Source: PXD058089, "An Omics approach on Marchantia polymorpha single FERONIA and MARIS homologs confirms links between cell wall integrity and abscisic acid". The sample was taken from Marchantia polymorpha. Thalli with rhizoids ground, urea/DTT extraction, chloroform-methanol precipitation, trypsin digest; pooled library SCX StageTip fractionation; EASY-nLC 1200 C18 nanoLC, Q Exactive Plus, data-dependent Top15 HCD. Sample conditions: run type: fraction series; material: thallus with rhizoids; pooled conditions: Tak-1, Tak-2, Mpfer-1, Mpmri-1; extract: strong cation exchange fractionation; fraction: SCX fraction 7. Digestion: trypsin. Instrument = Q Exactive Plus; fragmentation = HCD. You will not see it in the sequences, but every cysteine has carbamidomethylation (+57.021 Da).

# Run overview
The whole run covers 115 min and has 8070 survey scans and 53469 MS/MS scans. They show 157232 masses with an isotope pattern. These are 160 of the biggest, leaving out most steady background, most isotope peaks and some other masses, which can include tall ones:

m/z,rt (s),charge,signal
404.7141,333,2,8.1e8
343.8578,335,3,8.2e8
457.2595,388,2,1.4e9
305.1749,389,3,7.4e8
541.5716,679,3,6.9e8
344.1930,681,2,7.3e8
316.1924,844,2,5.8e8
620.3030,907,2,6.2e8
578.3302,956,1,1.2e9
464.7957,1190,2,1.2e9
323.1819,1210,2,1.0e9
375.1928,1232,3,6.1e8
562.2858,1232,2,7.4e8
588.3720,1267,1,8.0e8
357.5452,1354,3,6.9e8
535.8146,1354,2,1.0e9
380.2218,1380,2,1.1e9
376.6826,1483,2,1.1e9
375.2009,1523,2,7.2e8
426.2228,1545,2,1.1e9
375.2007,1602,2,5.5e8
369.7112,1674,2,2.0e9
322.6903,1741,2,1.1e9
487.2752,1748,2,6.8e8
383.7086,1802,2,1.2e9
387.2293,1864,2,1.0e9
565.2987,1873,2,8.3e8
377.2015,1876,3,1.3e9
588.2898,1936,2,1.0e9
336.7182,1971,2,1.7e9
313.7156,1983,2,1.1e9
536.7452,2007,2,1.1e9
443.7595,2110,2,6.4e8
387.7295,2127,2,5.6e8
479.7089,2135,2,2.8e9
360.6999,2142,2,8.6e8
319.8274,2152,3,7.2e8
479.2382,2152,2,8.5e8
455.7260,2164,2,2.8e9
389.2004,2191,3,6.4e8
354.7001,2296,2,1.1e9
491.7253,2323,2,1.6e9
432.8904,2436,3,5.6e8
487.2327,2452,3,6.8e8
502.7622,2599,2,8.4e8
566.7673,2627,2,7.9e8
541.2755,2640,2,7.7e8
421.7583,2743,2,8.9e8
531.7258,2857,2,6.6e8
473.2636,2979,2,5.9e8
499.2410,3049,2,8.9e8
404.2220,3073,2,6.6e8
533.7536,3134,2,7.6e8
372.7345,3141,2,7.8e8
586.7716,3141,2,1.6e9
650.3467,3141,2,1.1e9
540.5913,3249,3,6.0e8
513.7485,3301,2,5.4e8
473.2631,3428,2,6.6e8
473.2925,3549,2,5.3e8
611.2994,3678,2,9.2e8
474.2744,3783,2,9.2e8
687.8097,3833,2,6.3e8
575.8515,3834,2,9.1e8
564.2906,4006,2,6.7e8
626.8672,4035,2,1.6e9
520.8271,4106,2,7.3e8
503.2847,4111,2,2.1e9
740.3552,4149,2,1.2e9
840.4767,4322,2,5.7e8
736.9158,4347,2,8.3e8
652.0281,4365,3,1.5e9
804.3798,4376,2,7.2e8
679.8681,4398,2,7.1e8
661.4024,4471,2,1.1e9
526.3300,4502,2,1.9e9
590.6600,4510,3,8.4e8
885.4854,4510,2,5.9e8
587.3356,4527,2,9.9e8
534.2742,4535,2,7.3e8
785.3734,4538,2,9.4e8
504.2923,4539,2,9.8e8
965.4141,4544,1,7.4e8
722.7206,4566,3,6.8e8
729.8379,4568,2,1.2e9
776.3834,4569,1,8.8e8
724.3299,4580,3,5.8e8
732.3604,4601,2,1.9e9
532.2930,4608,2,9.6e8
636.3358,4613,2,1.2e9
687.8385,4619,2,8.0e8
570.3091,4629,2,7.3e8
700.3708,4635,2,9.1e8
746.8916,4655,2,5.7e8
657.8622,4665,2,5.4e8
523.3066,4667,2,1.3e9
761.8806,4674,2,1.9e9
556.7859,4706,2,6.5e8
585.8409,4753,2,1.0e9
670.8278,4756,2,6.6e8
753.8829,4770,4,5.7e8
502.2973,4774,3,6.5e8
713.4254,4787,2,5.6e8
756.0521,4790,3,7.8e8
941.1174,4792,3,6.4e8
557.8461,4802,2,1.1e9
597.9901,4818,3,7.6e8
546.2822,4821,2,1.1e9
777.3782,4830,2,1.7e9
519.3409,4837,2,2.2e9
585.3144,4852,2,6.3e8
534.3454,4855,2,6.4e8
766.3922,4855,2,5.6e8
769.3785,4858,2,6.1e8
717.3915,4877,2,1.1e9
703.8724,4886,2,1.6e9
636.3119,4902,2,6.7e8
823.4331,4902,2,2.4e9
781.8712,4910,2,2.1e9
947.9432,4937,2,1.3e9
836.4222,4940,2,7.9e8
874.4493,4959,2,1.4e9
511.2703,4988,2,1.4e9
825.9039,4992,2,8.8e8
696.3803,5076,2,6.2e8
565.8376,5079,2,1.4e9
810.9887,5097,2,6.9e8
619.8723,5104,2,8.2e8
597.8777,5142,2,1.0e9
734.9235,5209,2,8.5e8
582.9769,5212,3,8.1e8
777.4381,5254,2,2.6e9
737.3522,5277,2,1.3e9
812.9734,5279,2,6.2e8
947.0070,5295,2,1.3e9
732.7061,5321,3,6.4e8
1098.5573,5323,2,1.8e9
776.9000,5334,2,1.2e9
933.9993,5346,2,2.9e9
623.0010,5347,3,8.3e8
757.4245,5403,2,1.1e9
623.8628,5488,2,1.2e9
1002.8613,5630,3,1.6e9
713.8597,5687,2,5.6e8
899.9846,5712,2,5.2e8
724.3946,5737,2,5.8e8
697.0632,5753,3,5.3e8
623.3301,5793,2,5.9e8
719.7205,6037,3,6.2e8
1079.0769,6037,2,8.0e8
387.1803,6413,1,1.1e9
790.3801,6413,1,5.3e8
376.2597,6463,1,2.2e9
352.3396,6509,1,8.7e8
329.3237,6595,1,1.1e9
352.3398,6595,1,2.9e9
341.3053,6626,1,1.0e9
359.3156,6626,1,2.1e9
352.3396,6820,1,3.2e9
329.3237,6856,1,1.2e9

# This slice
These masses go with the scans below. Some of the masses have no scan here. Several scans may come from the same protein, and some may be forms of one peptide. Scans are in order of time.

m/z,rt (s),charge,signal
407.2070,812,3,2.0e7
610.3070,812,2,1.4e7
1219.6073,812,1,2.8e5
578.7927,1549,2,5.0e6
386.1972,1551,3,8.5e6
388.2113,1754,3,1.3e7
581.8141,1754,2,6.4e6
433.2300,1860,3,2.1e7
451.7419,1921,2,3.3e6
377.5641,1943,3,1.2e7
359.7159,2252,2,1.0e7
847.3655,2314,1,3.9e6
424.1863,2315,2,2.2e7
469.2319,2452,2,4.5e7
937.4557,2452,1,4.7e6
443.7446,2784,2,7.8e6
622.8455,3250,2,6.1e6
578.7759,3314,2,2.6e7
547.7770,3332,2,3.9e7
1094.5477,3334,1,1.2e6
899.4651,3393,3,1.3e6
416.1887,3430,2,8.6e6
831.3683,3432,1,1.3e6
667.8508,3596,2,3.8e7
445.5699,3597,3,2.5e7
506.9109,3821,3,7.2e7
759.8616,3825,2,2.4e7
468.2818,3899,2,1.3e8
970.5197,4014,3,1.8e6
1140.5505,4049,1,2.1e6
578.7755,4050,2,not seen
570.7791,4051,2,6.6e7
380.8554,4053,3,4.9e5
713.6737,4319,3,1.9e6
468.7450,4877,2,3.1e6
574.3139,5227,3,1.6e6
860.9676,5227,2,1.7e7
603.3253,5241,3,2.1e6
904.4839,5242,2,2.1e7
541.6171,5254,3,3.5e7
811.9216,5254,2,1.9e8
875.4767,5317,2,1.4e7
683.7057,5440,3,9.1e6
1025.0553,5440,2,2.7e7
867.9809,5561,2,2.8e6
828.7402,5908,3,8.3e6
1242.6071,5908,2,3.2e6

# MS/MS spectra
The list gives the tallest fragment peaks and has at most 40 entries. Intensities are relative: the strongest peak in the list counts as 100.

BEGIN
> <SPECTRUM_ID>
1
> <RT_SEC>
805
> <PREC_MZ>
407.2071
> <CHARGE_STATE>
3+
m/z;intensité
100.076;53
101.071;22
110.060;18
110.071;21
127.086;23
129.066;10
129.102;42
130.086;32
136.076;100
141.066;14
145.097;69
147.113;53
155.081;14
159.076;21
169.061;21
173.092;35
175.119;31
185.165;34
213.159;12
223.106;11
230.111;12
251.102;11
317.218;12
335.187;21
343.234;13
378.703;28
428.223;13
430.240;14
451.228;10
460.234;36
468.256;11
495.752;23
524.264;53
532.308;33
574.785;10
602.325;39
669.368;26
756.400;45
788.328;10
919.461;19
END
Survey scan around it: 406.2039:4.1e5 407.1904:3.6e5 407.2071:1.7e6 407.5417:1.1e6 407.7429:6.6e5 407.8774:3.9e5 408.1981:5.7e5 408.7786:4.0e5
First choice: ATGAYSHSQGIK 0.99
Protein: alanine transaminase (AXG93_4620s2190, A0A176VX62)
Assigned peaks:
147.113 → y1
317.218 → y3
532.308 → y5
669.368 → y6
335.187 → y6^2+
756.400 → y7
378.703 → y7^2+
919.461 → y8
460.234 → y8^2+
495.752 → y9^2+
524.264 → y10^2+
574.785 → y11^2+
173.092 → b2
230.111 → b3
129.102 → y1-H2O
130.086 → y1-NH3
451.228 → y8-H2O^2+
155.081 → b2-H2O
145.097 → a2
129.066 → int(GA)
141.066 → int(TG-H2O)
159.076 → int(TG)
223.106 → int(YS-CO)
251.102 → int(YS)
101.071 → Q immonium
110.071 → H immonium
136.076 → Y immonium

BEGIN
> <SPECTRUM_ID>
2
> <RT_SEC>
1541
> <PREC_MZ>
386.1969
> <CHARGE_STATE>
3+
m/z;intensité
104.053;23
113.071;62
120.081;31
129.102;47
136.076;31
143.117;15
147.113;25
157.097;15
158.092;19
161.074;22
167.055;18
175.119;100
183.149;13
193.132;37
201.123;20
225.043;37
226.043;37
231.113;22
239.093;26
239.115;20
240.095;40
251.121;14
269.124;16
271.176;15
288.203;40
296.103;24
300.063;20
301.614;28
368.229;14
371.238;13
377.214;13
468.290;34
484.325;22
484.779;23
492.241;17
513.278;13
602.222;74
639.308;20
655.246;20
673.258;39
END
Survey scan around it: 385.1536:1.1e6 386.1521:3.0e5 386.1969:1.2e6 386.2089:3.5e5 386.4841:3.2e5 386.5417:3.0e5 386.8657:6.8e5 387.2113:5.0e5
First choice: THTM(ox)DAVPLR 0.99
Protein: fumarate hydratase (AXG93_1660s1030, A0A176VTA3)
Assigned peaks:
175.119 → y1
288.203 → y2
193.132 → y3^2+
484.325 → y4
239.115 → b2
602.222 → b5
301.614 → b5^2+
673.258 → b6
158.092 → y1-NH3
271.176 → y2-NH3
368.229 → y3-NH3
655.246 → b6-H2O
104.053 → M immonium

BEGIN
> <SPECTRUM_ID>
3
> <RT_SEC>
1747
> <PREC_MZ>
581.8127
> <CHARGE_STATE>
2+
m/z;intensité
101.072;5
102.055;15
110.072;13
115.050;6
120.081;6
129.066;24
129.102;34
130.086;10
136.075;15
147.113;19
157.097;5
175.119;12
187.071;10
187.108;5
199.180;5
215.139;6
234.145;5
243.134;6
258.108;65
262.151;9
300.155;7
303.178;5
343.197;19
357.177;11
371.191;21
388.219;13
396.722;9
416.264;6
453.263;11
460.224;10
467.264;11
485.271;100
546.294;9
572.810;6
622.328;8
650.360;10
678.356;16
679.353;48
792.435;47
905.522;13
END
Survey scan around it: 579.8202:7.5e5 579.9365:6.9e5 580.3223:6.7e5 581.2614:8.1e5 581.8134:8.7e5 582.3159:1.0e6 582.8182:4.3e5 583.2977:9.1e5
First choice: AGEILGHPPGSK 0.99
Protein: fumarate hydratase (AXG93_1660s1030, A0A176VTA3)
Assigned peaks:
147.113 → y1
234.145 → y2
388.219 → y4
485.271 → y5
622.328 → y6
679.353 → y7
792.435 → y8
396.722 → y8^2+
905.522 → y9
453.263 → y9^2+
546.294 → y11^2+
129.066 → b2
258.108 → b3
371.191 → b4
678.356 → b7
129.102 → y1-H2O
130.086 → y1-NH3
467.264 → y5-H2O
101.072 → a2
343.197 → a4
650.360 → a7
572.810 → parent-H2O^2+
187.071 → int(GE)
215.139 → int(EI-CO)
243.134 → int(EI)
300.155 → int(GEI)
102.055 → E immonium
110.072 → H immonium

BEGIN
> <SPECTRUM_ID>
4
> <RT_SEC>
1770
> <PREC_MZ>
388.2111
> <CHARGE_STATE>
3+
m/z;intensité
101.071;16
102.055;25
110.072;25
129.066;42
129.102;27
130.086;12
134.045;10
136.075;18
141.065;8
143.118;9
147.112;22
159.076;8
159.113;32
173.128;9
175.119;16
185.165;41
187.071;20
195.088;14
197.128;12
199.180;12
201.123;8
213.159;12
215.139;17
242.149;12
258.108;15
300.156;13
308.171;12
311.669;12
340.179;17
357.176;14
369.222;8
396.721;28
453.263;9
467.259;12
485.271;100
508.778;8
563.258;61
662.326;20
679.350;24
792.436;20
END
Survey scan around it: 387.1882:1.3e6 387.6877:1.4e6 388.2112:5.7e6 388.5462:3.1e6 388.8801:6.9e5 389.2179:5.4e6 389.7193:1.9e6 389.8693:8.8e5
Same neutral mass as scan 3, at another charge and at about the same time. Shared peaks include scan 3's b2, b3, y1, y5, y7, y8, y8^2+ and y9^2+.
First choice: AGEILGHPPGSK 0.99
Protein: fumarate hydratase (AXG93_1660s1030, A0A176VTA3)
Assigned peaks:
147.112 → y1
485.271 → y5
311.669 → y6^2+
679.350 → y7
340.179 → y7^2+
792.436 → y8
396.721 → y8^2+
453.263 → y9^2+
129.066 → b2
258.108 → b3
129.102 → y1-H2O
130.086 → y1-NH3
467.259 → y5-H2O
662.326 → y7-NH3
508.778 → y10-H2O^2+
101.071 → a2
159.076 → int(GE-CO)
187.071 → int(GE)
195.088 → int(GH)
300.156 → int(GEI)
308.171 → int(LGH)
102.055 → E immonium
110.072 → H immonium

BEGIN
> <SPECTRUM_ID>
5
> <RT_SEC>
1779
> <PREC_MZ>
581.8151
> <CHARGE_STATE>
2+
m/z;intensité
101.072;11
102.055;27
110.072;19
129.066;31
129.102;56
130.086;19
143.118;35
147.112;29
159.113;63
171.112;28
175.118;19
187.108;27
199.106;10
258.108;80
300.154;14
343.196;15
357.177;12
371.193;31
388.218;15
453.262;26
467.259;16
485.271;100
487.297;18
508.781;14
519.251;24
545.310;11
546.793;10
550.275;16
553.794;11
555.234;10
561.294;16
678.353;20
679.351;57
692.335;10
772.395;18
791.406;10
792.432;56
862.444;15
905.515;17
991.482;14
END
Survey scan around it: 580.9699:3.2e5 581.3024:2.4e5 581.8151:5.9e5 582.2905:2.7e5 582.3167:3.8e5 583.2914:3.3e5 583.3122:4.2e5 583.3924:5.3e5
The same neutral mass as scan 4, at another charge and at about the same time. The peaks in common include scan 4's b2, b3, y1, y5, y7, y8 and y9^2+.
First choice: AGEILGHPPGSK 0.99
Protein: fumarate hydratase (AXG93_1660s1030, A0A176VTA3)
Assigned peaks:
147.112 → y1
388.218 → y4
485.271 → y5
679.351 → y7
792.432 → y8
905.515 → y9
453.262 → y9^2+
129.066 → b2
258.108 → b3
371.193 → b4
678.353 → b7
129.102 → y1-H2O
130.086 → y1-NH3
467.259 → y5-H2O
508.781 → y10-H2O^2+
101.072 → a2
343.196 → a4
143.118 → int(LG-CO)
171.112 → int(LG)
300.154 → int(GEI)
102.055 → E immonium
110.072 → H immonium

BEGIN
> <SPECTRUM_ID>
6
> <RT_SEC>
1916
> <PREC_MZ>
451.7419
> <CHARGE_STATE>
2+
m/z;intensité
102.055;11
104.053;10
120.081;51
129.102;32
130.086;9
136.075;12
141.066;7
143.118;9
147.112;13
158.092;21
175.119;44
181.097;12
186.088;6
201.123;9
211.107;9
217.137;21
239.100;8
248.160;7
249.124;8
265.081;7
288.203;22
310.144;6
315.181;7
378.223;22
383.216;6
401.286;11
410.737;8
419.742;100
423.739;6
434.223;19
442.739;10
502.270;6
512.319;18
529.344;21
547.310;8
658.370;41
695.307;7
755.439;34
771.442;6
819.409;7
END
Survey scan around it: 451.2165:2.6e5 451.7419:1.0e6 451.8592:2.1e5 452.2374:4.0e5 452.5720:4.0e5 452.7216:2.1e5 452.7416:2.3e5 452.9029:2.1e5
First choice: M(ox)PEQLIR 0.98
Protein: fumarate hydratase (AXG93_1660s1030, A0A176VTA3)
Assigned peaks:
175.119 → y1
288.203 → y2
401.286 → y3
529.344 → y4
755.439 → y6
378.223 → y6^2+
158.092 → y1-NH3
512.319 → y4-NH3
181.097 → b2-CH4SO
419.742 → parent-CH4SO^2+
442.739 → parent-H2O^2+
102.055 → E immonium
104.053 → M immonium

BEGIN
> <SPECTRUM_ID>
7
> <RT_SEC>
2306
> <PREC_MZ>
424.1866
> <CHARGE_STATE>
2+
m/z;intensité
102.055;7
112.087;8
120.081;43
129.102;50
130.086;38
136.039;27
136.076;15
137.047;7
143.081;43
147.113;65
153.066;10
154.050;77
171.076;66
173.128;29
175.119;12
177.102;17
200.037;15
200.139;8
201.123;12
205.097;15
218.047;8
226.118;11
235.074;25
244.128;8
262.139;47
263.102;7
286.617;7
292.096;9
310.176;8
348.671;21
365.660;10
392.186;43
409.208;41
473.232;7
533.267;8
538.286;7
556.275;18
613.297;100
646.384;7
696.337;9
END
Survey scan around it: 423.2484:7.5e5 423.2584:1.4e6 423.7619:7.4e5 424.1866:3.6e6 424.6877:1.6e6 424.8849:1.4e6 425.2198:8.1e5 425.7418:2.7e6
First choice: SM(ox)GFFDK 0.99
Protein: alanine transaminase (AXG93_4620s2190, A0A176VX62)
Assigned peaks:
147.113 → y1
262.139 → y2
409.208 → y3
556.275 → y4
613.297 → y5
235.074 → b2
292.096 → b3
129.102 → y1-H2O
130.086 → y1-NH3
244.128 → y2-H2O
696.337 → y6-CH4SO
171.076 → b2-CH4SO
392.186 → parent-CH4SO^2+
177.102 → int(GF-CO)
205.097 → int(GF)
263.102 → int(FD)
120.081 → F immonium

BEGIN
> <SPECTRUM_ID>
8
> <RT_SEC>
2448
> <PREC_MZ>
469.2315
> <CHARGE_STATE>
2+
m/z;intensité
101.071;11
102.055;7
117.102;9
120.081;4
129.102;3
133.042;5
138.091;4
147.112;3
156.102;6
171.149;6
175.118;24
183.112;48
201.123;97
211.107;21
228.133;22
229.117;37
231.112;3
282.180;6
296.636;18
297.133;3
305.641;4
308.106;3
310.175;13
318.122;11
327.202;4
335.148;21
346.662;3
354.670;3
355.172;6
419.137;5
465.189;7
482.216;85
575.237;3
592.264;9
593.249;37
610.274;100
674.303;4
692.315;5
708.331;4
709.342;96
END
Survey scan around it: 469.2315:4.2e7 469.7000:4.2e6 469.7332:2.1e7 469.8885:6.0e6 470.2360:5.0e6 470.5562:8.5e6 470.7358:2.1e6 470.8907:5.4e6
First choice: EVVQFCR 0.99
Protein: alanine transaminase (AXG93_4620s2190, A0A176VX62)
Assigned peaks:
175.118 → y1
335.148 → y2
482.216 → y3
610.274 → y4
305.641 → y4^2+
709.342 → y5
355.172 → y5^2+
229.117 → b2
318.122 → y2-NH3
465.189 → y3-NH3
592.264 → y4-H2O
593.249 → y4-NH3
692.315 → y5-NH3
346.662 → y5-NH3^2+
211.107 → b2-H2O
310.175 → b3-H2O
102.055 → a1
201.123 → a2
228.133 → int(VQ)
308.106 → int(FC)
327.202 → int(VVQ)
101.071 → Q immonium
120.081 → F immonium
133.042 → C(cam) immonium

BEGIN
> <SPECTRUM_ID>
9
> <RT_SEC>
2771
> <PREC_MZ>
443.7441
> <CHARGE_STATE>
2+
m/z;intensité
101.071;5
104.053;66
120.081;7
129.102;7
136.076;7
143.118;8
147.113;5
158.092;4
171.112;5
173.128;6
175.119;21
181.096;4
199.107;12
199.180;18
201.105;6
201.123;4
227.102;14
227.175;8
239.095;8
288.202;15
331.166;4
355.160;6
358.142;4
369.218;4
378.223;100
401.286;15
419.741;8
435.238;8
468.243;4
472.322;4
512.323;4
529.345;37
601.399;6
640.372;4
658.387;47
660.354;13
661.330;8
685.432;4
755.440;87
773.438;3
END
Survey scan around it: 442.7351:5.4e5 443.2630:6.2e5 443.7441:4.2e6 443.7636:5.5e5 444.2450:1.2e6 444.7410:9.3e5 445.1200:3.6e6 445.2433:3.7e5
Relative to scan 6, the neutral mass is about 16.00 Da lighter. The peaks in common include scan 6's y1, y2, y3, y4, y6 and y6^2+.
First choice: MPEQLIR 0.98
Protein: fumarate hydratase (AXG93_1660s1030, A0A176VTA3)
Assigned peaks:
175.119 → y1
288.202 → y2
401.286 → y3
529.345 → y4
658.387 → y5
755.440 → y6
378.223 → y6^2+
358.142 → b3
158.092 → y1-NH3
512.323 → y4-NH3
640.372 → y5-H2O
369.218 → y6-H2O^2+
201.105 → a2
199.107 → int(PE-CO)
199.180 → int(LI-CO)
227.102 → int(PE)
227.175 → int(LI)
355.160 → int(PEQ)
468.243 → int(PEQL)
101.071 → Q immonium
104.053 → M immonium

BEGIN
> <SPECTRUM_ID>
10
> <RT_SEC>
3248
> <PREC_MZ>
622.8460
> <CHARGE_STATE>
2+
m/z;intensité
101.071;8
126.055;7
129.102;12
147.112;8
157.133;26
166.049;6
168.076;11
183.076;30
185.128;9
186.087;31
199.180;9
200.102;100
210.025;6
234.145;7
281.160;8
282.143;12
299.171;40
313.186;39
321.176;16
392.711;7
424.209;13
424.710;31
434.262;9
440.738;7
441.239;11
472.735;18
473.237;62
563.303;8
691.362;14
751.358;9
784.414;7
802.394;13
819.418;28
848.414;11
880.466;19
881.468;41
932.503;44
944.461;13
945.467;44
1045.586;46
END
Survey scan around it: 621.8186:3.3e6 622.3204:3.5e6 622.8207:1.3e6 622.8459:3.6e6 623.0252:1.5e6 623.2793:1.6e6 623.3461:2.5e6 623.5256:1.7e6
First choice: AQLLQQELSSK 0.99
Protein: alanine transaminase (AXG93_4620s2190, A0A176VX62)
Assigned peaks:
147.112 → y1
234.145 → y2
321.176 → y3
434.262 → y4
563.303 → y5
691.362 → y6
819.418 → y7
932.503 → y8
1045.586 → y9
200.102 → b2
313.186 → b3
129.102 → y1-H2O
802.394 → y7-NH3
183.076 → b2-NH3
101.071 → Q immonium

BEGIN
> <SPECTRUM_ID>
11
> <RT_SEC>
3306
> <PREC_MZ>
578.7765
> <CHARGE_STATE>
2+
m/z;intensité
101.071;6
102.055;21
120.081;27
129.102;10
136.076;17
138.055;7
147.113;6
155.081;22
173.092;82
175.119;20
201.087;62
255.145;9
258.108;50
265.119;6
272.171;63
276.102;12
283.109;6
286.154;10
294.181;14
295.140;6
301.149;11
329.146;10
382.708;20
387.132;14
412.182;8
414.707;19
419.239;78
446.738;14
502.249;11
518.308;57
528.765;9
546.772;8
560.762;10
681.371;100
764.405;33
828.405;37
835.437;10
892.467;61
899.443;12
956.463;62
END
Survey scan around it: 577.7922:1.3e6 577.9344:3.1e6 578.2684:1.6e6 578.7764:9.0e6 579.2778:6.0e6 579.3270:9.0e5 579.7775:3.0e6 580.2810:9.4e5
First choice: AEGAM(ox)YVFPR 0.99
Protein: alanine transaminase (AXG93_4620s2190, A0A176VX62)
Assigned peaks:
175.119 → y1
272.171 → y2
419.239 → y3
518.308 → y4
681.371 → y5
828.405 → y6
414.707 → y6^2+
899.443 → y7
956.463 → y8
201.087 → b2
258.108 → b3
329.146 → b4
255.145 → y2-NH3
764.405 → y6-CH4SO
382.708 → y6-CH4SO^2+
892.467 → y8-CH4SO
412.182 → b5-CH4SO
173.092 → a2
301.149 → a4
546.772 → parent-CH4SO^2+
276.102 → int(GAM(ox))
102.055 → E immonium
120.081 → F immonium
136.076 → Y immonium

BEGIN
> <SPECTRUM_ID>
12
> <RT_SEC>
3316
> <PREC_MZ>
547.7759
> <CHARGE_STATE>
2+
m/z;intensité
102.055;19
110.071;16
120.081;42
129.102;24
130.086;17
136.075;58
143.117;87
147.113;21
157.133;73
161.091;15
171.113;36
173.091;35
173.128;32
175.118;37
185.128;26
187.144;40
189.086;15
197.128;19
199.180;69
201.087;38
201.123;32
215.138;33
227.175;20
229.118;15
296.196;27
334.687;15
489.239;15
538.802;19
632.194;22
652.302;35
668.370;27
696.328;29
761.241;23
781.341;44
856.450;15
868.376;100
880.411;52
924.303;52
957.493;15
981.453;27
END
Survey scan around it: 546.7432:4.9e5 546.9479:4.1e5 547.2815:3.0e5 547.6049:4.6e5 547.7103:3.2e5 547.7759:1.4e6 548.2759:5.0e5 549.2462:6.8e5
First choice: LLGDASESFR 0.90
Protein: fumarate hydratase (AXG93_1660s1030, A0A176VTA3)
Assigned peaks:
175.118 → y1
696.328 → y6
868.376 → y8
981.453 → y9
227.175 → b2
199.180 → a2
102.055 → E immonium
120.081 → F immonium

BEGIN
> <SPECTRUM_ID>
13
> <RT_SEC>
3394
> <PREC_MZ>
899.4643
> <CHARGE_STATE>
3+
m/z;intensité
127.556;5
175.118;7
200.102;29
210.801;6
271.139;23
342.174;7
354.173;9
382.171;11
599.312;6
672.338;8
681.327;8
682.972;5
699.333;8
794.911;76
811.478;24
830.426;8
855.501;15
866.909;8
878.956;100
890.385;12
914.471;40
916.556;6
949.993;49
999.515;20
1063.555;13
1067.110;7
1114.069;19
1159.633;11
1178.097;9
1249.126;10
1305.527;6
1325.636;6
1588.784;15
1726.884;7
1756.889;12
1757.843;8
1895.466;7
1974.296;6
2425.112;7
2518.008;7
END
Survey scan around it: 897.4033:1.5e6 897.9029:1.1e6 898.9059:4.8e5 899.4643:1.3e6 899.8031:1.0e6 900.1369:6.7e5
First choice: AQAAGATQVAAPAPGSTSPNHPGAAAGLVR 0.90
Protein: alanine transaminase (AXG93_4620s2190, A0A176VX62)
Assigned peaks:
175.118 → y1
811.478 → y9
1159.633 → y12
1588.784 → y17
794.911 → y17^2+
830.426 → y18^2+
1756.889 → y19
878.956 → y19^2+
914.471 → y20^2+
949.993 → y21^2+
999.515 → y22^2+
1063.555 → y23^2+
1114.069 → y24^2+
1178.097 → y26^2+
1249.126 → y28^2+
200.102 → b2
271.139 → b3
342.174 → b4
699.333 → b8
382.171 → b5-NH3
681.327 → b8-H2O

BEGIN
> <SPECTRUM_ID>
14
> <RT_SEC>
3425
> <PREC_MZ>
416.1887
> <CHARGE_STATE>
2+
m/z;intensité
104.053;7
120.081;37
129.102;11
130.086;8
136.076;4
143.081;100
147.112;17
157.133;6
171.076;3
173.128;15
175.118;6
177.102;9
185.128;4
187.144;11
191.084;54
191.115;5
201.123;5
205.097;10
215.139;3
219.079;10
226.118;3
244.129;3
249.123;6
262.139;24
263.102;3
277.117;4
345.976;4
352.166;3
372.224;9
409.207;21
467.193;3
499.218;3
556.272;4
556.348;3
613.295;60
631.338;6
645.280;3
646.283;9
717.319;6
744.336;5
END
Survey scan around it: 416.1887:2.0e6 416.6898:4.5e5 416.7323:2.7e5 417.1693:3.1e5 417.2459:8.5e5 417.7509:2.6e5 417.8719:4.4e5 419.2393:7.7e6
Relative to scan 7, this peptide measures about 16.00 Da lighter. Shared peaks include that scan's y1, y2, y3, y4 and y5. Shifted by that mass: that scan's b2 to 219.079.
First choice: SMGFFDK 0.99
Protein: alanine transaminase (AXG93_4620s2190, A0A176VX62)
Assigned peaks:
147.112 → y1
262.139 → y2
409.207 → y3
556.272 → y4
613.295 → y5
744.336 → y6
219.079 → b2
129.102 → y1-H2O
130.086 → y1-NH3
244.129 → y2-H2O
191.084 → a2
177.102 → int(GF-CO)
205.097 → int(GF)
263.102 → int(FD)
352.166 → int(GFF)
467.193 → int(GFFD)
104.053 → M immonium
120.081 → F immonium

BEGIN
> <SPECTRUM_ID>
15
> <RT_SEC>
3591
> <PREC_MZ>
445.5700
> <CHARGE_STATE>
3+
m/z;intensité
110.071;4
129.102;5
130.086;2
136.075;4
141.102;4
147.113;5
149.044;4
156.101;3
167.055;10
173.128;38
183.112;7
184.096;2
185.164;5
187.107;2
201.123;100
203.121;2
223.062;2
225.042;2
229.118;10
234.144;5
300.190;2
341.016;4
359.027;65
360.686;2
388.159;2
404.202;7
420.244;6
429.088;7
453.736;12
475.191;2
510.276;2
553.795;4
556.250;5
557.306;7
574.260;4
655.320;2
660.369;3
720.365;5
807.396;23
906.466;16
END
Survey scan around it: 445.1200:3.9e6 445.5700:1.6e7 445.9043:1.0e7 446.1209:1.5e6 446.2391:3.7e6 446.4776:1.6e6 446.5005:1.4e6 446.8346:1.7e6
First choice: DLSLVSYHSVSK 0.99
Protein: alanine transaminase (AXG93_4620s2190, A0A176VX62)
Assigned peaks:
147.113 → y1
234.144 → y2
420.244 → y4
557.306 → y5
720.365 → y6
360.686 → y6^2+
807.396 → y7
404.202 → y7^2+
906.466 → y8
453.736 → y8^2+
510.276 → y9^2+
553.795 → y10^2+
229.118 → b2
129.102 → y1-H2O
130.086 → y1-NH3
201.123 → a2
187.107 → int(VS)
300.190 → int(SLV)
388.159 → int(SYH)
475.191 → int(SYHS)
110.071 → H immonium
136.075 → Y immonium

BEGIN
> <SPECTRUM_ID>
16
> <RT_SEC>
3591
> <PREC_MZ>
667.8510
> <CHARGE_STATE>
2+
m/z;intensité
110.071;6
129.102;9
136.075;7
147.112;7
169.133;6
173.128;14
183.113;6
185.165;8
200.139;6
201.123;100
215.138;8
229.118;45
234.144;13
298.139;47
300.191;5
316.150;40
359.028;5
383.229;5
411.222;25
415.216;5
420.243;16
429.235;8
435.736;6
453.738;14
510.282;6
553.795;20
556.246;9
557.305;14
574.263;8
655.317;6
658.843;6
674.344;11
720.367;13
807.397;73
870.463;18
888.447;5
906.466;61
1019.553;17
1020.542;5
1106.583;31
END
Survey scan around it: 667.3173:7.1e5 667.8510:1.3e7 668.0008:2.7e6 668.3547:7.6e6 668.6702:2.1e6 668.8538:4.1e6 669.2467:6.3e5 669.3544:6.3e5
Same neutral mass as scan 15, at another charge and at about the same time. Shared peaks include scan 15's y4, y5, y6, y7, y8, y8^2+, y9^2+ and y10^2+.
First choice: DLSLVSYHSVSK 0.99
Protein: alanine transaminase (AXG93_4620s2190, A0A176VX62)
Assigned peaks:
147.112 → y1
234.144 → y2
420.243 → y4
557.305 → y5
720.367 → y6
807.397 → y7
906.466 → y8
453.738 → y8^2+
1019.553 → y9
510.282 → y9^2+
1106.583 → y10
553.795 → y10^2+
229.118 → b2
316.150 → b3
429.235 → b4
129.102 → y1-H2O
298.139 → b3-H2O
411.222 → b4-H2O
201.123 → a2
658.843 → parent-H2O^2+
300.191 → int(SLV)
110.071 → H immonium
136.075 → Y immonium

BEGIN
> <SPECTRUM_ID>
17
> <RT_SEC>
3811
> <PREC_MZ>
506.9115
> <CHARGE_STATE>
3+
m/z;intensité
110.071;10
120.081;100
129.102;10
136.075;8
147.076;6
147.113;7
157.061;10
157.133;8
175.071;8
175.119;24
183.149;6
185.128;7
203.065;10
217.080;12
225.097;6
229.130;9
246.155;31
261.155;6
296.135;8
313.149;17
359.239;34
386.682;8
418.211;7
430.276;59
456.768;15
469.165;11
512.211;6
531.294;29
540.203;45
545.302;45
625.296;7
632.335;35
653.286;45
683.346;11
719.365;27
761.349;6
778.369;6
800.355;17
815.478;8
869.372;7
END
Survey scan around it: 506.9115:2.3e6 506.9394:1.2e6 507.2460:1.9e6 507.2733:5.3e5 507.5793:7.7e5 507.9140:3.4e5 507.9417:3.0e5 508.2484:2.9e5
First choice: DESHALFSSDAIAR 0.99
Protein: alanine transaminase (AXG93_4620s2190, A0A176VX62)
Assigned peaks:
175.119 → y1
246.155 → y2
359.239 → y3
430.276 → y4
545.302 → y5
632.335 → y6
719.365 → y7
469.165 → b4
540.203 → b5
653.286 → b6
800.355 → b7
229.130 → y2-NH3
869.372 → b8-H2O
217.080 → a2
512.211 → a5
625.296 → a6
147.076 → int(SS-CO)
157.061 → int(SS-H2O)
157.133 → int(AL-CO)
175.071 → int(SS)
185.128 → int(AL)
203.065 → int(SD)
225.097 → int(SH)
296.135 → int(SHA)
110.071 → H immonium
120.081 → F immonium
Further peaks fit a co-eluting peptide: KASMIPLQM(ox)ELGGK/3 at m/z 506.94, with y1 147.113, y3 261.155, b4 418.211, b5 531.294, y7 778.369

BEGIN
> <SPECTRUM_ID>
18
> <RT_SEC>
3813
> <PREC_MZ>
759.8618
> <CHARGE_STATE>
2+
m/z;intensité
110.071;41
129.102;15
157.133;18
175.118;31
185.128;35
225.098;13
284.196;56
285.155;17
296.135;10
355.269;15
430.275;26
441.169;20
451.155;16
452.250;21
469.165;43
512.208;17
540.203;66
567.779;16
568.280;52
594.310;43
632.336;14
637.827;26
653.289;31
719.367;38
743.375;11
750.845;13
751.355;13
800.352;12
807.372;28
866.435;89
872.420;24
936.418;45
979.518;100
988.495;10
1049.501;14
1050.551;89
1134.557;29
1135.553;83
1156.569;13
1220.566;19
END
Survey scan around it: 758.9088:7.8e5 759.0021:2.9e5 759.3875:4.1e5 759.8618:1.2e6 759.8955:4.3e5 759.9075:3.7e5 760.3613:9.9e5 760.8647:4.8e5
The same neutral mass as scan 17, in a different charge state and at about the same time. Recurring here: that scan's b4, b5, b6, b7, y1, y4, y6 and y7.
First choice: DESHALFSSDAIAR 0.99
Protein: alanine transaminase (AXG93_4620s2190, A0A176VX62)
Assigned peaks:
175.118 → y1
430.275 → y4
632.336 → y6
719.367 → y7
866.435 → y8
979.518 → y9
1050.551 → y10
594.310 → y11^2+
637.827 → y12^2+
469.165 → b4
540.203 → b5
653.289 → b6
800.352 → b7
451.155 → b4-H2O
441.169 → a4
512.208 → a5
751.355 → parent-NH3^2+
157.133 → int(AL-CO)
185.128 → int(AL)
225.098 → int(SH)
296.135 → int(SHA)
110.071 → H immonium

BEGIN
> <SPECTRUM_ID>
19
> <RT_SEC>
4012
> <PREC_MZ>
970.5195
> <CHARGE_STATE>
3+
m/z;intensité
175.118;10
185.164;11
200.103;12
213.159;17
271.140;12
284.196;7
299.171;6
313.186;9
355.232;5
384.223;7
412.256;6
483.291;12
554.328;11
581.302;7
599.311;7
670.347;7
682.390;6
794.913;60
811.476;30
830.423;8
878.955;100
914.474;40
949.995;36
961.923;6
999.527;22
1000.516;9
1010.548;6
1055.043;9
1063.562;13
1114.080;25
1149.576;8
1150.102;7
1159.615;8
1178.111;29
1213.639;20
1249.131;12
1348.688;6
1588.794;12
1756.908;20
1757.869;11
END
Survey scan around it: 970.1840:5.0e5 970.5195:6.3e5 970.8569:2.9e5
First choice: VLAQAAGATQVAAPAPGSTSPNHPGAAAGLVR as its M+1 isotope 0.99
Protein: alanine transaminase (AXG93_4620s2190, A0A176VX62)
Assigned peaks:
175.118 → y1
811.476 → y9
1159.615 → y12
1588.794 → y17
794.913 → y17^2+
830.423 → y18^2+
1756.908 → y19
878.955 → y19^2+
914.474 → y20^2+
949.995 → y21^2+
999.527 → y22^2+
1063.562 → y23^2+
1114.080 → y24^2+
1178.111 → y26^2+
1213.639 → y27^2+
1249.131 → y28^2+
1348.688 → y30^2+
213.159 → b2
284.196 → b3
412.256 → b4
483.291 → b5
554.328 → b6
682.390 → b8
1010.548 → b11
1055.043 → y23-NH3^2+
185.164 → a2
200.103 → int(AQ)
271.140 → int(AQA)
299.171 → int(QVA)
313.186 → int(LAQ)
384.223 → int(LAQA)

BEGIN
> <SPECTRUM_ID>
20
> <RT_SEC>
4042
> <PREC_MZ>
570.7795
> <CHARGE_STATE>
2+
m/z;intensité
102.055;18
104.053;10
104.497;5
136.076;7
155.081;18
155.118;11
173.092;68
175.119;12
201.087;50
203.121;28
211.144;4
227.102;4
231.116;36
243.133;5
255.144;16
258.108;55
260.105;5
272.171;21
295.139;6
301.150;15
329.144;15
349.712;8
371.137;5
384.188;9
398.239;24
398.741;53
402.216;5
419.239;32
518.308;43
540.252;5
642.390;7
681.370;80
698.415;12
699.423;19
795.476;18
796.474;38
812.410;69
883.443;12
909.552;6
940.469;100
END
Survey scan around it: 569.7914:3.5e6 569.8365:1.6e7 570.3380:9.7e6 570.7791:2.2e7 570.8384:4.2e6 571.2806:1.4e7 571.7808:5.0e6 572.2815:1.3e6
Relative to scan 11, this peptide measures about 15.99 Da lighter. Recurring here: that scan's b2, b3, b4, y1, y2, y3, y4 and y5. Shifted by that mass: scan 11's y6 to 812.410, y7 to 883.443, y8 to 940.469.
First choice: AEGAMYVFPR 0.99
Protein: alanine transaminase (AXG93_4620s2190, A0A176VX62)
Assigned peaks:
175.119 → y1
272.171 → y2
419.239 → y3
518.308 → y4
681.370 → y5
812.410 → y6
883.443 → y7
940.469 → y8
201.087 → b2
258.108 → b3
329.144 → b4
255.144 → y2-NH3
402.216 → y3-NH3
173.092 → a2
301.150 → a4
260.105 → int(GAM)
102.055 → E immonium
104.053 → M immonium
136.076 → Y immonium

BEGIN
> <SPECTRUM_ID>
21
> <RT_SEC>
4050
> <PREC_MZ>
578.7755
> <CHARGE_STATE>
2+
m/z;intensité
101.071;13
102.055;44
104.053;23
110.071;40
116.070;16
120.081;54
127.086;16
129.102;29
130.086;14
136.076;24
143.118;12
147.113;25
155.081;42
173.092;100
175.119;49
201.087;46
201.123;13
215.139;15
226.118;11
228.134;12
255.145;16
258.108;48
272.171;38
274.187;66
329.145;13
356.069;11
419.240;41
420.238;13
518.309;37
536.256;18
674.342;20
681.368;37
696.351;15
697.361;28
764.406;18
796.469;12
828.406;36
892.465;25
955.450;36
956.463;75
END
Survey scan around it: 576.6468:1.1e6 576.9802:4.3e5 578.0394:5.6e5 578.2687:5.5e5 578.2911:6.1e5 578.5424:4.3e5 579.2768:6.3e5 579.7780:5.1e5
The same precursor as scan 11, but 12 min later. The peaks in common include scan 11's b4, y1, y2, y3, y4, y5, y6 and y8.
First choice: AEGAM(ox)YVFPR 0.99
Protein: alanine transaminase (AXG93_4620s2190, A0A176VX62)
Assigned peaks:
175.119 → y1
272.171 → y2
419.240 → y3
518.309 → y4
681.368 → y5
828.406 → y6
956.463 → y8
201.087 → b2
258.108 → b3
329.145 → b4
255.145 → y2-NH3
764.406 → y6-CH4SO
892.465 → y8-CH4SO
173.092 → a2
102.055 → E immonium
104.053 → M immonium
120.081 → F immonium
136.076 → Y immonium

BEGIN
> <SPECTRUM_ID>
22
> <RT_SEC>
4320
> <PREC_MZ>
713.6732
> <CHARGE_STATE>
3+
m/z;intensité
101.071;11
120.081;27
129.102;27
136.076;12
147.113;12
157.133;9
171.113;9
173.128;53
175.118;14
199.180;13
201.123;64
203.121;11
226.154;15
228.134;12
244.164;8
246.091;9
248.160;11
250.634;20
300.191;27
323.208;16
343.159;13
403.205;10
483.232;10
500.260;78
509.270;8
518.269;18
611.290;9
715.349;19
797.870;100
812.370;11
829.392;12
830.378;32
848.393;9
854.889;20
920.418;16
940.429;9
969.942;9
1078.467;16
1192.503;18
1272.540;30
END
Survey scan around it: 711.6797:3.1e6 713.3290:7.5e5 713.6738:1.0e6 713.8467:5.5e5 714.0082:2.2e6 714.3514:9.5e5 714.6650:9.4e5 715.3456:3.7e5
First choice: SLVMNPPKPGDESYDNFTK 0.90
Protein: alanine transaminase (AXG93_4620s2190, A0A176VX62)
Assigned peaks:
147.113 → y1
248.160 → y2
509.270 → y4
1272.540 → y11
797.870 → y14^2+
854.889 → y15^2+
920.418 → y16^2+
969.942 → y17^2+
201.123 → b2
300.191 → b3
129.102 → y1-H2O
173.128 → a2
226.154 → int(PK)
246.091 → int(MN)
323.208 → int(PPK)
120.081 → F immonium
136.076 → Y immonium

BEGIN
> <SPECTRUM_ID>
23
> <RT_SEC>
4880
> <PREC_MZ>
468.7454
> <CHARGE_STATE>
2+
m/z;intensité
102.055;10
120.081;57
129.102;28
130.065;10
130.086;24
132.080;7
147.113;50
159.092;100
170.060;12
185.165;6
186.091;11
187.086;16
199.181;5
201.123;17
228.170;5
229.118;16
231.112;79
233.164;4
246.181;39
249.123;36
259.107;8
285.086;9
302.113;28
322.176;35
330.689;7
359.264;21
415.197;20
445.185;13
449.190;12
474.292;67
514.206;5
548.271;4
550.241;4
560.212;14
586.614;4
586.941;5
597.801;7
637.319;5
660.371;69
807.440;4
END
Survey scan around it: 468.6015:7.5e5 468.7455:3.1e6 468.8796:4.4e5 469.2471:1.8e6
First choice: EFWDIVK 0.99
Protein: fumarate hydratase (AXG93_1660s1030, A0A176VTA3)
Assigned peaks:
147.113 → y1
246.181 → y2
359.264 → y3
474.292 → y4
660.371 → y5
330.689 → y5^2+
807.440 → y6
129.102 → y1-H2O
130.086 → y1-NH3
228.170 → y2-H2O
322.176 → y5-NH3^2+
259.107 → b2-H2O
445.185 → b3-H2O
560.212 → b4-H2O
102.055 → a1
249.123 → a2
201.123 → int(DI-CO)
229.118 → int(DI)
302.113 → int(WD)
415.197 → int(WDI)
120.081 → F immonium
159.092 → W immonium

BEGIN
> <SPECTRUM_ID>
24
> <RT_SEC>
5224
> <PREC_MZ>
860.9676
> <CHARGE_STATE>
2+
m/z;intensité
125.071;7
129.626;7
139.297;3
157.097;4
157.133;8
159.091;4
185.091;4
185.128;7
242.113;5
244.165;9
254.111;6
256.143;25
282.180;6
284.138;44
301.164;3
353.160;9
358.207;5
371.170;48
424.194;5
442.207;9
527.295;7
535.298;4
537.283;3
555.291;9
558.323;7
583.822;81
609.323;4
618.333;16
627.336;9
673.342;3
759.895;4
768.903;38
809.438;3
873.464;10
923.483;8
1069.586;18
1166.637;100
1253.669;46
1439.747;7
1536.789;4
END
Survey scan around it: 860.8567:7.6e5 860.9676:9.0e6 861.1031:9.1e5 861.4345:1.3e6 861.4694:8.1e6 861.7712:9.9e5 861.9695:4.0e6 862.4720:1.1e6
First choice: ALPWSPPVSIDSINPK 0.99
Protein: alanine transaminase (AXG93_4620s2190, A0A176VX62)
Assigned peaks:
244.165 → y2
358.207 → y3
558.323 → y5
673.342 → y6
873.464 → y8
1069.586 → y10
535.298 → y10^2+
1166.637 → y11
583.822 → y11^2+
1253.669 → y12
627.336 → y12^2+
1439.747 → y13
1536.789 → y14
768.903 → y14^2+
185.128 → b2
282.180 → b3
555.291 → b5
618.333 → y12-H2O^2+
759.895 → y14-H2O^2+
537.283 → b5-H2O
157.133 → a2
527.295 → a5
157.097 → int(SP-CO)
185.091 → int(SP)
256.143 → int(PW-CO)
284.138 → int(PW)
353.160 → int(PWS-H2O)
371.170 → int(PWS)
609.323 → int(PPVSID)
159.091 → W immonium

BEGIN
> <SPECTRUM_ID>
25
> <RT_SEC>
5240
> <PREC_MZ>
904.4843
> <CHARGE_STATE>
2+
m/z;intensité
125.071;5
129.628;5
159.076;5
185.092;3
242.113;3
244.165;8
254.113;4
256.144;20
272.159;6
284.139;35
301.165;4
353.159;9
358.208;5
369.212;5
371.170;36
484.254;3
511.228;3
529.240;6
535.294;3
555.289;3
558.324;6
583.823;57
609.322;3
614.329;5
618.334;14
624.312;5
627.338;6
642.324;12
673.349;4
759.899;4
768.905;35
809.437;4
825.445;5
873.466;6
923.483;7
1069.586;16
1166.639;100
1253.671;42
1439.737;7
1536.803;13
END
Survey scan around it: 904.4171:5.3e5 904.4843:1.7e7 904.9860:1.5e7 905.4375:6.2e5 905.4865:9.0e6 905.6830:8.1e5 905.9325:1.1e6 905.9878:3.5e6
Relative to scan 24, the neutral mass is about 87.03 Da heavier. The peaks in common include that scan's y10^2+, y11, y11^2+, y12, y12^2+, y13, y14 and y14^2+. Moved by the same mass: scan 24's b2 to 272.159 (b3 here), b3 to 369.212 (b4 here), b5 to 642.324 (b6 here).
First choice: SALPWSPPVSIDSINPK 0.99
Protein: alanine transaminase (AXG93_4620s2190, A0A176VX62)
Assigned peaks:
244.165 → y2
358.208 → y3
558.324 → y5
673.349 → y6
873.466 → y8
1069.586 → y10
535.294 → y10^2+
1166.639 → y11
583.823 → y11^2+
1253.671 → y12
627.338 → y12^2+
1439.737 → y13
1536.803 → y14
768.905 → y14^2+
825.445 → y15^2+
159.076 → b2
272.159 → b3
369.212 → b4
555.289 → b5
642.324 → b6
618.334 → y12-H2O^2+
759.899 → y14-H2O^2+
624.312 → b6-H2O
614.329 → a6
185.092 → int(SP)
256.144 → int(PW-CO)
284.139 → int(PW)
353.159 → int(PWS-H2O)
371.170 → int(PWS)
484.254 → int(LPWS)
609.322 → int(PPVSID)

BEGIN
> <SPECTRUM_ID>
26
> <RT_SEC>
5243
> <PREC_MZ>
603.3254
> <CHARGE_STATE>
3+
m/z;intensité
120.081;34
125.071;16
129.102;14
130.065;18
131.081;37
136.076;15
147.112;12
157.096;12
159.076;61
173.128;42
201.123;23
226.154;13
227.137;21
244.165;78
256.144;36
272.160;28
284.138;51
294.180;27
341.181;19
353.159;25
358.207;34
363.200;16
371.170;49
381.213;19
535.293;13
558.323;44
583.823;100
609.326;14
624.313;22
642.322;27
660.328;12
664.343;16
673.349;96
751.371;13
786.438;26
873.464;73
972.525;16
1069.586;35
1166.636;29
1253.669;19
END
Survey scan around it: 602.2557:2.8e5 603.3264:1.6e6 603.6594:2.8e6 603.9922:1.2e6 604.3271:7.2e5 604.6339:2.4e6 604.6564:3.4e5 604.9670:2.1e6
Same neutral mass as scan 25, at another charge and at about the same time. Recurring here: scan 25's y5, y6, y8, y10, y10^2+, y11, y11^2+ and y12.
First choice: SALPWSPPVSIDSINPK 0.99
Protein: alanine transaminase (AXG93_4620s2190, A0A176VX62)
Assigned peaks:
147.112 → y1
244.165 → y2
358.207 → y3
558.323 → y5
673.349 → y6
786.438 → y7
873.464 → y8
972.525 → y9
1069.586 → y10
535.293 → y10^2+
1166.636 → y11
583.823 → y11^2+
1253.669 → y12
159.076 → b2
272.160 → b3
642.322 → b6
129.102 → y1-H2O
226.154 → y2-H2O
227.137 → y2-NH3
341.181 → y3-NH3
624.313 → b6-H2O
131.081 → a2
173.128 → int(SI-CO)
201.123 → int(SI)
256.144 → int(PW-CO)
284.138 → int(PW)
294.180 → int(PPV)
353.159 → int(PWS-H2O)
371.170 → int(PWS)
381.213 → int(SPPV)
609.326 → int(PPVSID)
664.343 → int(PWSPPV)

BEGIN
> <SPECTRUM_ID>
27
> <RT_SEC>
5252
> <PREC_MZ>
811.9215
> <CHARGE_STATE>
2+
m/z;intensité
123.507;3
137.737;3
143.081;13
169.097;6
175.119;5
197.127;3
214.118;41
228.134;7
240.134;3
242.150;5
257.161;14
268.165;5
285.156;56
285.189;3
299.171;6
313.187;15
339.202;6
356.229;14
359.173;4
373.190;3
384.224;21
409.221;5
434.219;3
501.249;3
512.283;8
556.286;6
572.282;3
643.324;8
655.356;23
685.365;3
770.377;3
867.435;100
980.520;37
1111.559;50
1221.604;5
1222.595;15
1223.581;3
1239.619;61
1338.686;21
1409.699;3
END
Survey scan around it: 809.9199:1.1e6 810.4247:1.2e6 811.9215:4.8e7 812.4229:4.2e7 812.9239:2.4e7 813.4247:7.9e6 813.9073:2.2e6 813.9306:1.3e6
First choice: AAAAVQMLPDVFYAR 0.99
Protein: alanine transaminase (AXG93_4620s2190, A0A176VX62)
Assigned peaks:
175.119 → y1
409.221 → y3
556.286 → y4
655.356 → y5
770.377 → y6
867.435 → y7
434.219 → y7^2+
980.520 → y8
1111.559 → y9
1239.619 → y10
1338.686 → y11
143.081 → b2
214.118 → b3
285.156 → b4
384.224 → b5
512.283 → b6
643.324 → b7
1221.604 → y10-H2O
1222.595 → y10-NH3
257.161 → a4
356.229 → a5
228.134 → int(VQ)
242.150 → int(AAV)
299.171 → int(AVQ)
313.187 → int(AAAV)
359.173 → int(VQM)
373.190 → int(QML)

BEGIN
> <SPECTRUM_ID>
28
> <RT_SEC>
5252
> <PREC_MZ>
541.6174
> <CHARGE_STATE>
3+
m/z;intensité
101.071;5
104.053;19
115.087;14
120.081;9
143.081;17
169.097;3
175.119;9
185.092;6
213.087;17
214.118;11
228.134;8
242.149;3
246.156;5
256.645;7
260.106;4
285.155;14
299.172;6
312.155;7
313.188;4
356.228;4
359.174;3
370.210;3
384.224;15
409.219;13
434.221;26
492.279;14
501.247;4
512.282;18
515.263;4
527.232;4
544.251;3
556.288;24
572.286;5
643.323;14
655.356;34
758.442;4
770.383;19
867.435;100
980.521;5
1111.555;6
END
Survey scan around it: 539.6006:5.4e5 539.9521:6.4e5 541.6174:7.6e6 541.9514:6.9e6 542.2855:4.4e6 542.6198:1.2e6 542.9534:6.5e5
The same neutral mass as scan 27, at another charge and at about the same time. Shared peaks include scan 27's y3, y4, y5, y6, y7, y7^2+, y8 and y9.
First choice: AAAAVQMLPDVFYAR 0.99
Protein: alanine transaminase (AXG93_4620s2190, A0A176VX62)
Assigned peaks:
175.119 → y1
246.156 → y2
409.219 → y3
556.288 → y4
655.356 → y5
770.383 → y6
867.435 → y7
434.221 → y7^2+
980.521 → y8
1111.555 → y9
143.081 → b2
214.118 → b3
285.155 → b4
384.224 → b5
512.282 → b6
643.323 → b7
115.087 → a2
356.228 → a5
185.092 → int(PD-CO)
213.087 → int(PD)
228.134 → int(VQ)
242.149 → int(AAV)
260.106 → int(QM)
299.172 → int(AVQ)
312.155 → int(PDV)
313.188 → int(AAAV)
359.174 → int(VQM)
370.210 → int(AAVQ)
101.071 → Q immonium
104.053 → M immonium
120.081 → F immonium

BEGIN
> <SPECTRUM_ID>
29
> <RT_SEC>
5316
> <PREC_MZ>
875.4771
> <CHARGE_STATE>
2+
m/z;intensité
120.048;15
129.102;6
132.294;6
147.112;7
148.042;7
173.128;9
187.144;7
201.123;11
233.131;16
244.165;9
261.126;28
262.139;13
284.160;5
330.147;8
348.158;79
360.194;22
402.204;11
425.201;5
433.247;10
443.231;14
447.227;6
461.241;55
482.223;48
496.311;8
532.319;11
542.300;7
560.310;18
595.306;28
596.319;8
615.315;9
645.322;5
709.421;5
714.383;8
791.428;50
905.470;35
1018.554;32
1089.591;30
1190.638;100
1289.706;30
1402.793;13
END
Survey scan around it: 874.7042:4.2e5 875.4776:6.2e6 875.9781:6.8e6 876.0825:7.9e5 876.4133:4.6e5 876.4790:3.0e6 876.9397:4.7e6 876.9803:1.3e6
First choice: SLM(ox)LVTALNPVIGYDK 0.99
Protein: fumarate hydratase (AXG93_1660s1030, A0A176VTA3)
Assigned peaks:
147.112 → y1
262.139 → y2
425.201 → y3
482.223 → y4
595.306 → y5
791.428 → y7
905.470 → y8
1018.554 → y9
1089.591 → y10
1190.638 → y11
1289.706 → y12
1402.793 → y13
201.123 → b2
348.158 → b3
461.241 → b4
560.310 → b5
129.102 → y1-H2O
284.160 → b3-CH4SO
330.147 → b3-H2O
443.231 → b4-H2O
496.311 → b5-CH4SO
542.300 → b5-H2O
714.383 → b7-H2O
173.128 → a2
433.247 → a4
233.131 → int(LM(ox)-CO)
261.126 → int(LM(ox))
360.194 → int(M(ox)LV)
645.322 → int(PVIGYD)

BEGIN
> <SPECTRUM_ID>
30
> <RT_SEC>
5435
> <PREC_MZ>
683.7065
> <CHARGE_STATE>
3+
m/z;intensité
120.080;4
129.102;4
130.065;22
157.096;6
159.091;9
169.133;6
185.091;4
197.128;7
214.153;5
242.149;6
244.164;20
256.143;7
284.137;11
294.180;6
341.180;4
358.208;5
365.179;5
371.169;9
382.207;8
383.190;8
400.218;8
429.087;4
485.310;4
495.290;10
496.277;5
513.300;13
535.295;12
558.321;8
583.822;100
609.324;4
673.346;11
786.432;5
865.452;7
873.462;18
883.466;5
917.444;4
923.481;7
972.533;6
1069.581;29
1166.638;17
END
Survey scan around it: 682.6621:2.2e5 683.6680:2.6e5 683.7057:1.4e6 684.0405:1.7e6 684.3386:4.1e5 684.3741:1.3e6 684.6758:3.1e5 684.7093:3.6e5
Compared with scan 26, the neutral mass is about 241.14 Da heavier. Recurring here: scan 26's y6, y7, y8, y9, y10, y10^2+, y11 and y11^2+. Shifted by that mass: that scan's b2 to 400.218 (b4 here), b3 to 513.300 (b5 here), b6 to 883.466 (b8 here).
First choice: QLSALPWSPPVSIDSINPK 0.99
Protein: alanine transaminase (AXG93_4620s2190, A0A176VX62)
Assigned peaks:
244.164 → y2
358.208 → y3
558.321 → y5
673.346 → y6
786.432 → y7
873.462 → y8
972.533 → y9
1069.581 → y10
535.295 → y10^2+
1166.638 → y11
583.822 → y11^2+
242.149 → b2
400.218 → b4
513.300 → b5
883.466 → b8
129.102 → y1-H2O
341.180 → y3-NH3
382.207 → b4-H2O
383.190 → b4-NH3
495.290 → b5-H2O
496.277 → b5-NH3
865.452 → b8-H2O
214.153 → a2
485.310 → a5
157.096 → int(SP-CO)
169.133 → int(PV-CO)
185.091 → int(SP)
197.128 → int(PV)
256.143 → int(PW-CO)
284.137 → int(PW)
294.180 → int(PPV)
371.169 → int(PWS)
609.324 → int(PPVSID)
159.091 → W immonium

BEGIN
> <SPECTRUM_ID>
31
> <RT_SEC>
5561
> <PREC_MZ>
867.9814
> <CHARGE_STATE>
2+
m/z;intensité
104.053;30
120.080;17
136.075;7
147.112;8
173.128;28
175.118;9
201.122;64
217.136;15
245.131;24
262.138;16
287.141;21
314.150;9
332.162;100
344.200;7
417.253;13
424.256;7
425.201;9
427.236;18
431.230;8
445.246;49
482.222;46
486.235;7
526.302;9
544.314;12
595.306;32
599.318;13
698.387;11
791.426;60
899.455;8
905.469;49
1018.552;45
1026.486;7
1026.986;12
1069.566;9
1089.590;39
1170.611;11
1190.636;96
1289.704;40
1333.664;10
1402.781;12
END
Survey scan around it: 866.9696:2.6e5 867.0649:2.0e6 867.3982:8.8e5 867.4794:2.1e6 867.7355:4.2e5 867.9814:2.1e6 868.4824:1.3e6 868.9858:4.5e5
First choice: SLMLVTALNPVIGYDK as its M+1 isotope 0.99
Protein: fumarate hydratase (AXG93_1660s1030, A0A176VTA3)
Assigned peaks:
147.112 → y1
262.138 → y2
425.201 → y3
482.222 → y4
595.306 → y5
791.426 → y7
905.469 → y8
1018.552 → y9
1089.590 → y10
1190.636 → y11
1289.704 → y12
1402.781 → y13
201.122 → b2
332.162 → b3
445.246 → b4
544.314 → b5
314.150 → b3-H2O
427.236 → b4-H2O
526.302 → b5-H2O
698.387 → b7-H2O
173.128 → a2
417.253 → a4
217.136 → int(LM-CO)
245.131 → int(LM)
344.200 → int(MLV)
424.256 → int(LNPV)
104.053 → M immonium
136.075 → Y immonium

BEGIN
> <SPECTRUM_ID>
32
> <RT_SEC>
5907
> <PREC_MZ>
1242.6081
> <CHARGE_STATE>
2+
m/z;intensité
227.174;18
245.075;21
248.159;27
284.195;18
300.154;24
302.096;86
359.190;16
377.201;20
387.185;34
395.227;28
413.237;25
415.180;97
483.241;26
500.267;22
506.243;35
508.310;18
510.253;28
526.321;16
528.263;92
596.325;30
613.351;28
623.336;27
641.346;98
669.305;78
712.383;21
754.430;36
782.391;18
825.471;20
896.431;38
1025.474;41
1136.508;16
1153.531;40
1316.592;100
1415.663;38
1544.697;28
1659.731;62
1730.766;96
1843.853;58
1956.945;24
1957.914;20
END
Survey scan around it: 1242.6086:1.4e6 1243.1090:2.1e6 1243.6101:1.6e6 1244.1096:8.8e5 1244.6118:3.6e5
First choice: DEGLLLLADEVYQENIYEETK 0.99
Protein: alanine transaminase (AXG93_4620s2190, A0A176VX62)
Assigned peaks:
248.159 → y2
377.201 → y3
506.243 → y4
669.305 → y5
782.391 → y6
896.431 → y7
1025.474 → y8
1153.531 → y9
1316.592 → y10
1415.663 → y11
1544.697 → y12
1659.731 → y13
1730.766 → y14
1843.853 → y15
1956.945 → y16
245.075 → b2
302.096 → b3
415.180 → b4
528.263 → b5
641.346 → b6
754.430 → b7
825.471 → b8
359.190 → y3-H2O
1136.508 → y9-NH3
510.253 → b5-H2O
623.336 → b6-H2O
387.185 → a4
500.267 → a5
613.351 → a6
227.174 → int(LL)
284.195 → int(GLL)
300.154 → int(EGL)
413.237 → int(EGLL)

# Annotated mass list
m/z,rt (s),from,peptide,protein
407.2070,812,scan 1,ATGAYSHSQGIK,alanine transaminase (A0A176VX62)
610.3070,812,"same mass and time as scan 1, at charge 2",ATGAYSHSQGIK,alanine transaminase (A0A176VX62)
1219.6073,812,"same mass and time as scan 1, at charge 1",ATGAYSHSQGIK,alanine transaminase (A0A176VX62)
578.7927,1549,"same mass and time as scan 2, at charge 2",THTM(ox)DAVPLR,fumarate hydratase (A0A176VTA3)
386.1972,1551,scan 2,THTM(ox)DAVPLR,fumarate hydratase (A0A176VTA3)
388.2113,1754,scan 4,AGEILGHPPGSK,fumarate hydratase (A0A176VTA3)
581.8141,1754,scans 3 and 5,AGEILGHPPGSK,fumarate hydratase (A0A176VTA3)
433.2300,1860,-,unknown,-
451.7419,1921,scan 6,M(ox)PEQLIR,fumarate hydratase (A0A176VTA3)
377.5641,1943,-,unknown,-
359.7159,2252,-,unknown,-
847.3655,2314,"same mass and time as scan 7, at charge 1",SM(ox)GFFDK,alanine transaminase (A0A176VX62)
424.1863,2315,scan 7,SM(ox)GFFDK,alanine transaminase (A0A176VX62)
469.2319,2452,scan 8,EVVQFCR,alanine transaminase (A0A176VX62)
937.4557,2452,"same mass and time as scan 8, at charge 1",EVVQFCR,alanine transaminase (A0A176VX62)
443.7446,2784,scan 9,MPEQLIR,fumarate hydratase (A0A176VTA3)
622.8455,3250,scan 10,AQLLQQELSSK,alanine transaminase (A0A176VX62)
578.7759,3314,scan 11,AEGAM(ox)YVFPR,alanine transaminase (A0A176VX62)
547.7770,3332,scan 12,LLGDASESFR,fumarate hydratase (A0A176VTA3)
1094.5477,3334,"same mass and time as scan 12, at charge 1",LLGDASESFR,fumarate hydratase (A0A176VTA3)
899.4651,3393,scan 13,AQAAGATQVAAPAPGSTSPNHPGAAAGLVR,alanine transaminase (A0A176VX62)
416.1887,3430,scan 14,SMGFFDK,alanine transaminase (A0A176VX62)
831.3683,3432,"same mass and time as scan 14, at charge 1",SMGFFDK,alanine transaminase (A0A176VX62)
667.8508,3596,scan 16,DLSLVSYHSVSK,alanine transaminase (A0A176VX62)
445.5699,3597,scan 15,DLSLVSYHSVSK,alanine transaminase (A0A176VX62)
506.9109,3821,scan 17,DESHALFSSDAIAR,alanine transaminase (A0A176VX62)
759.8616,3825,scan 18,DESHALFSSDAIAR,alanine transaminase (A0A176VX62)
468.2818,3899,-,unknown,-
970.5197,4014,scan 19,VLAQAAGATQVAAPAPGSTSPNHPGAAAGLVR as its M+1 isotope,alanine transaminase (A0A176VX62)
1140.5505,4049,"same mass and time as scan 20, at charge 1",AEGAMYVFPR,alanine transaminase (A0A176VX62)
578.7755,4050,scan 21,AEGAM(ox)YVFPR,alanine transaminase (A0A176VX62)
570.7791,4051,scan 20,AEGAMYVFPR,alanine transaminase (A0A176VX62)
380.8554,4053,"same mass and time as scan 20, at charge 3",AEGAMYVFPR,alanine transaminase (A0A176VX62)
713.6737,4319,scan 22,SLVMNPPKPGDESYDNFTK,alanine transaminase (A0A176VX62)
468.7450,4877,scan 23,EFWDIVK,fumarate hydratase (A0A176VTA3)
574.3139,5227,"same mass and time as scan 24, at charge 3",ALPWSPPVSIDSINPK,alanine transaminase (A0A176VX62)
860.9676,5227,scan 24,ALPWSPPVSIDSINPK,alanine transaminase (A0A176VX62)
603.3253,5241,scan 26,SALPWSPPVSIDSINPK,alanine transaminase (A0A176VX62)
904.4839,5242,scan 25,SALPWSPPVSIDSINPK,alanine transaminase (A0A176VX62)
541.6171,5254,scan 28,AAAAVQMLPDVFYAR,alanine transaminase (A0A176VX62)
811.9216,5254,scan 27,AAAAVQMLPDVFYAR,alanine transaminase (A0A176VX62)
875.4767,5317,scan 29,SLM(ox)LVTALNPVIGYDK,fumarate hydratase (A0A176VTA3)
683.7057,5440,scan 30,QLSALPWSPPVSIDSINPK,alanine transaminase (A0A176VX62)
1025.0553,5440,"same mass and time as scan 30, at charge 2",QLSALPWSPPVSIDSINPK,alanine transaminase (A0A176VX62)
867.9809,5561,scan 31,SLMLVTALNPVIGYDK as its M+1 isotope,fumarate hydratase (A0A176VTA3)
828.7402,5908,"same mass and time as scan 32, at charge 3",DEGLLLLADEVYQENIYEETK,alanine transaminase (A0A176VX62)
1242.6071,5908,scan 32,DEGLLLLADEVYQENIYEETK,alanine transaminase (A0A176VX62)

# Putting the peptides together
- Scans 1, 7, 8, 10, 11, 13, 14, 15, 16, 17, 18, 19, 20, 21, 22, 24, 25, 26, 27, 28, 30 and 32: 15 peptides of alanine transaminase (AXG93_4620s2190, A0A176VX62). These scans cover residues 12-62, 78-88, 132-145, 157-168, 292-319, 330-348, 393-411, 442-451 and 461-475 of its 531 residues.
- Scans 2, 3, 4, 5, 6, 9, 12, 23, 29 and 31: 6 peptides of fumarate hydratase (AXG93_1660s1030, A0A176VTA3). These scans cover residues 80-86, 153-164, 215-221, 225-234, 413-422 and 443-458 of its 501 residues.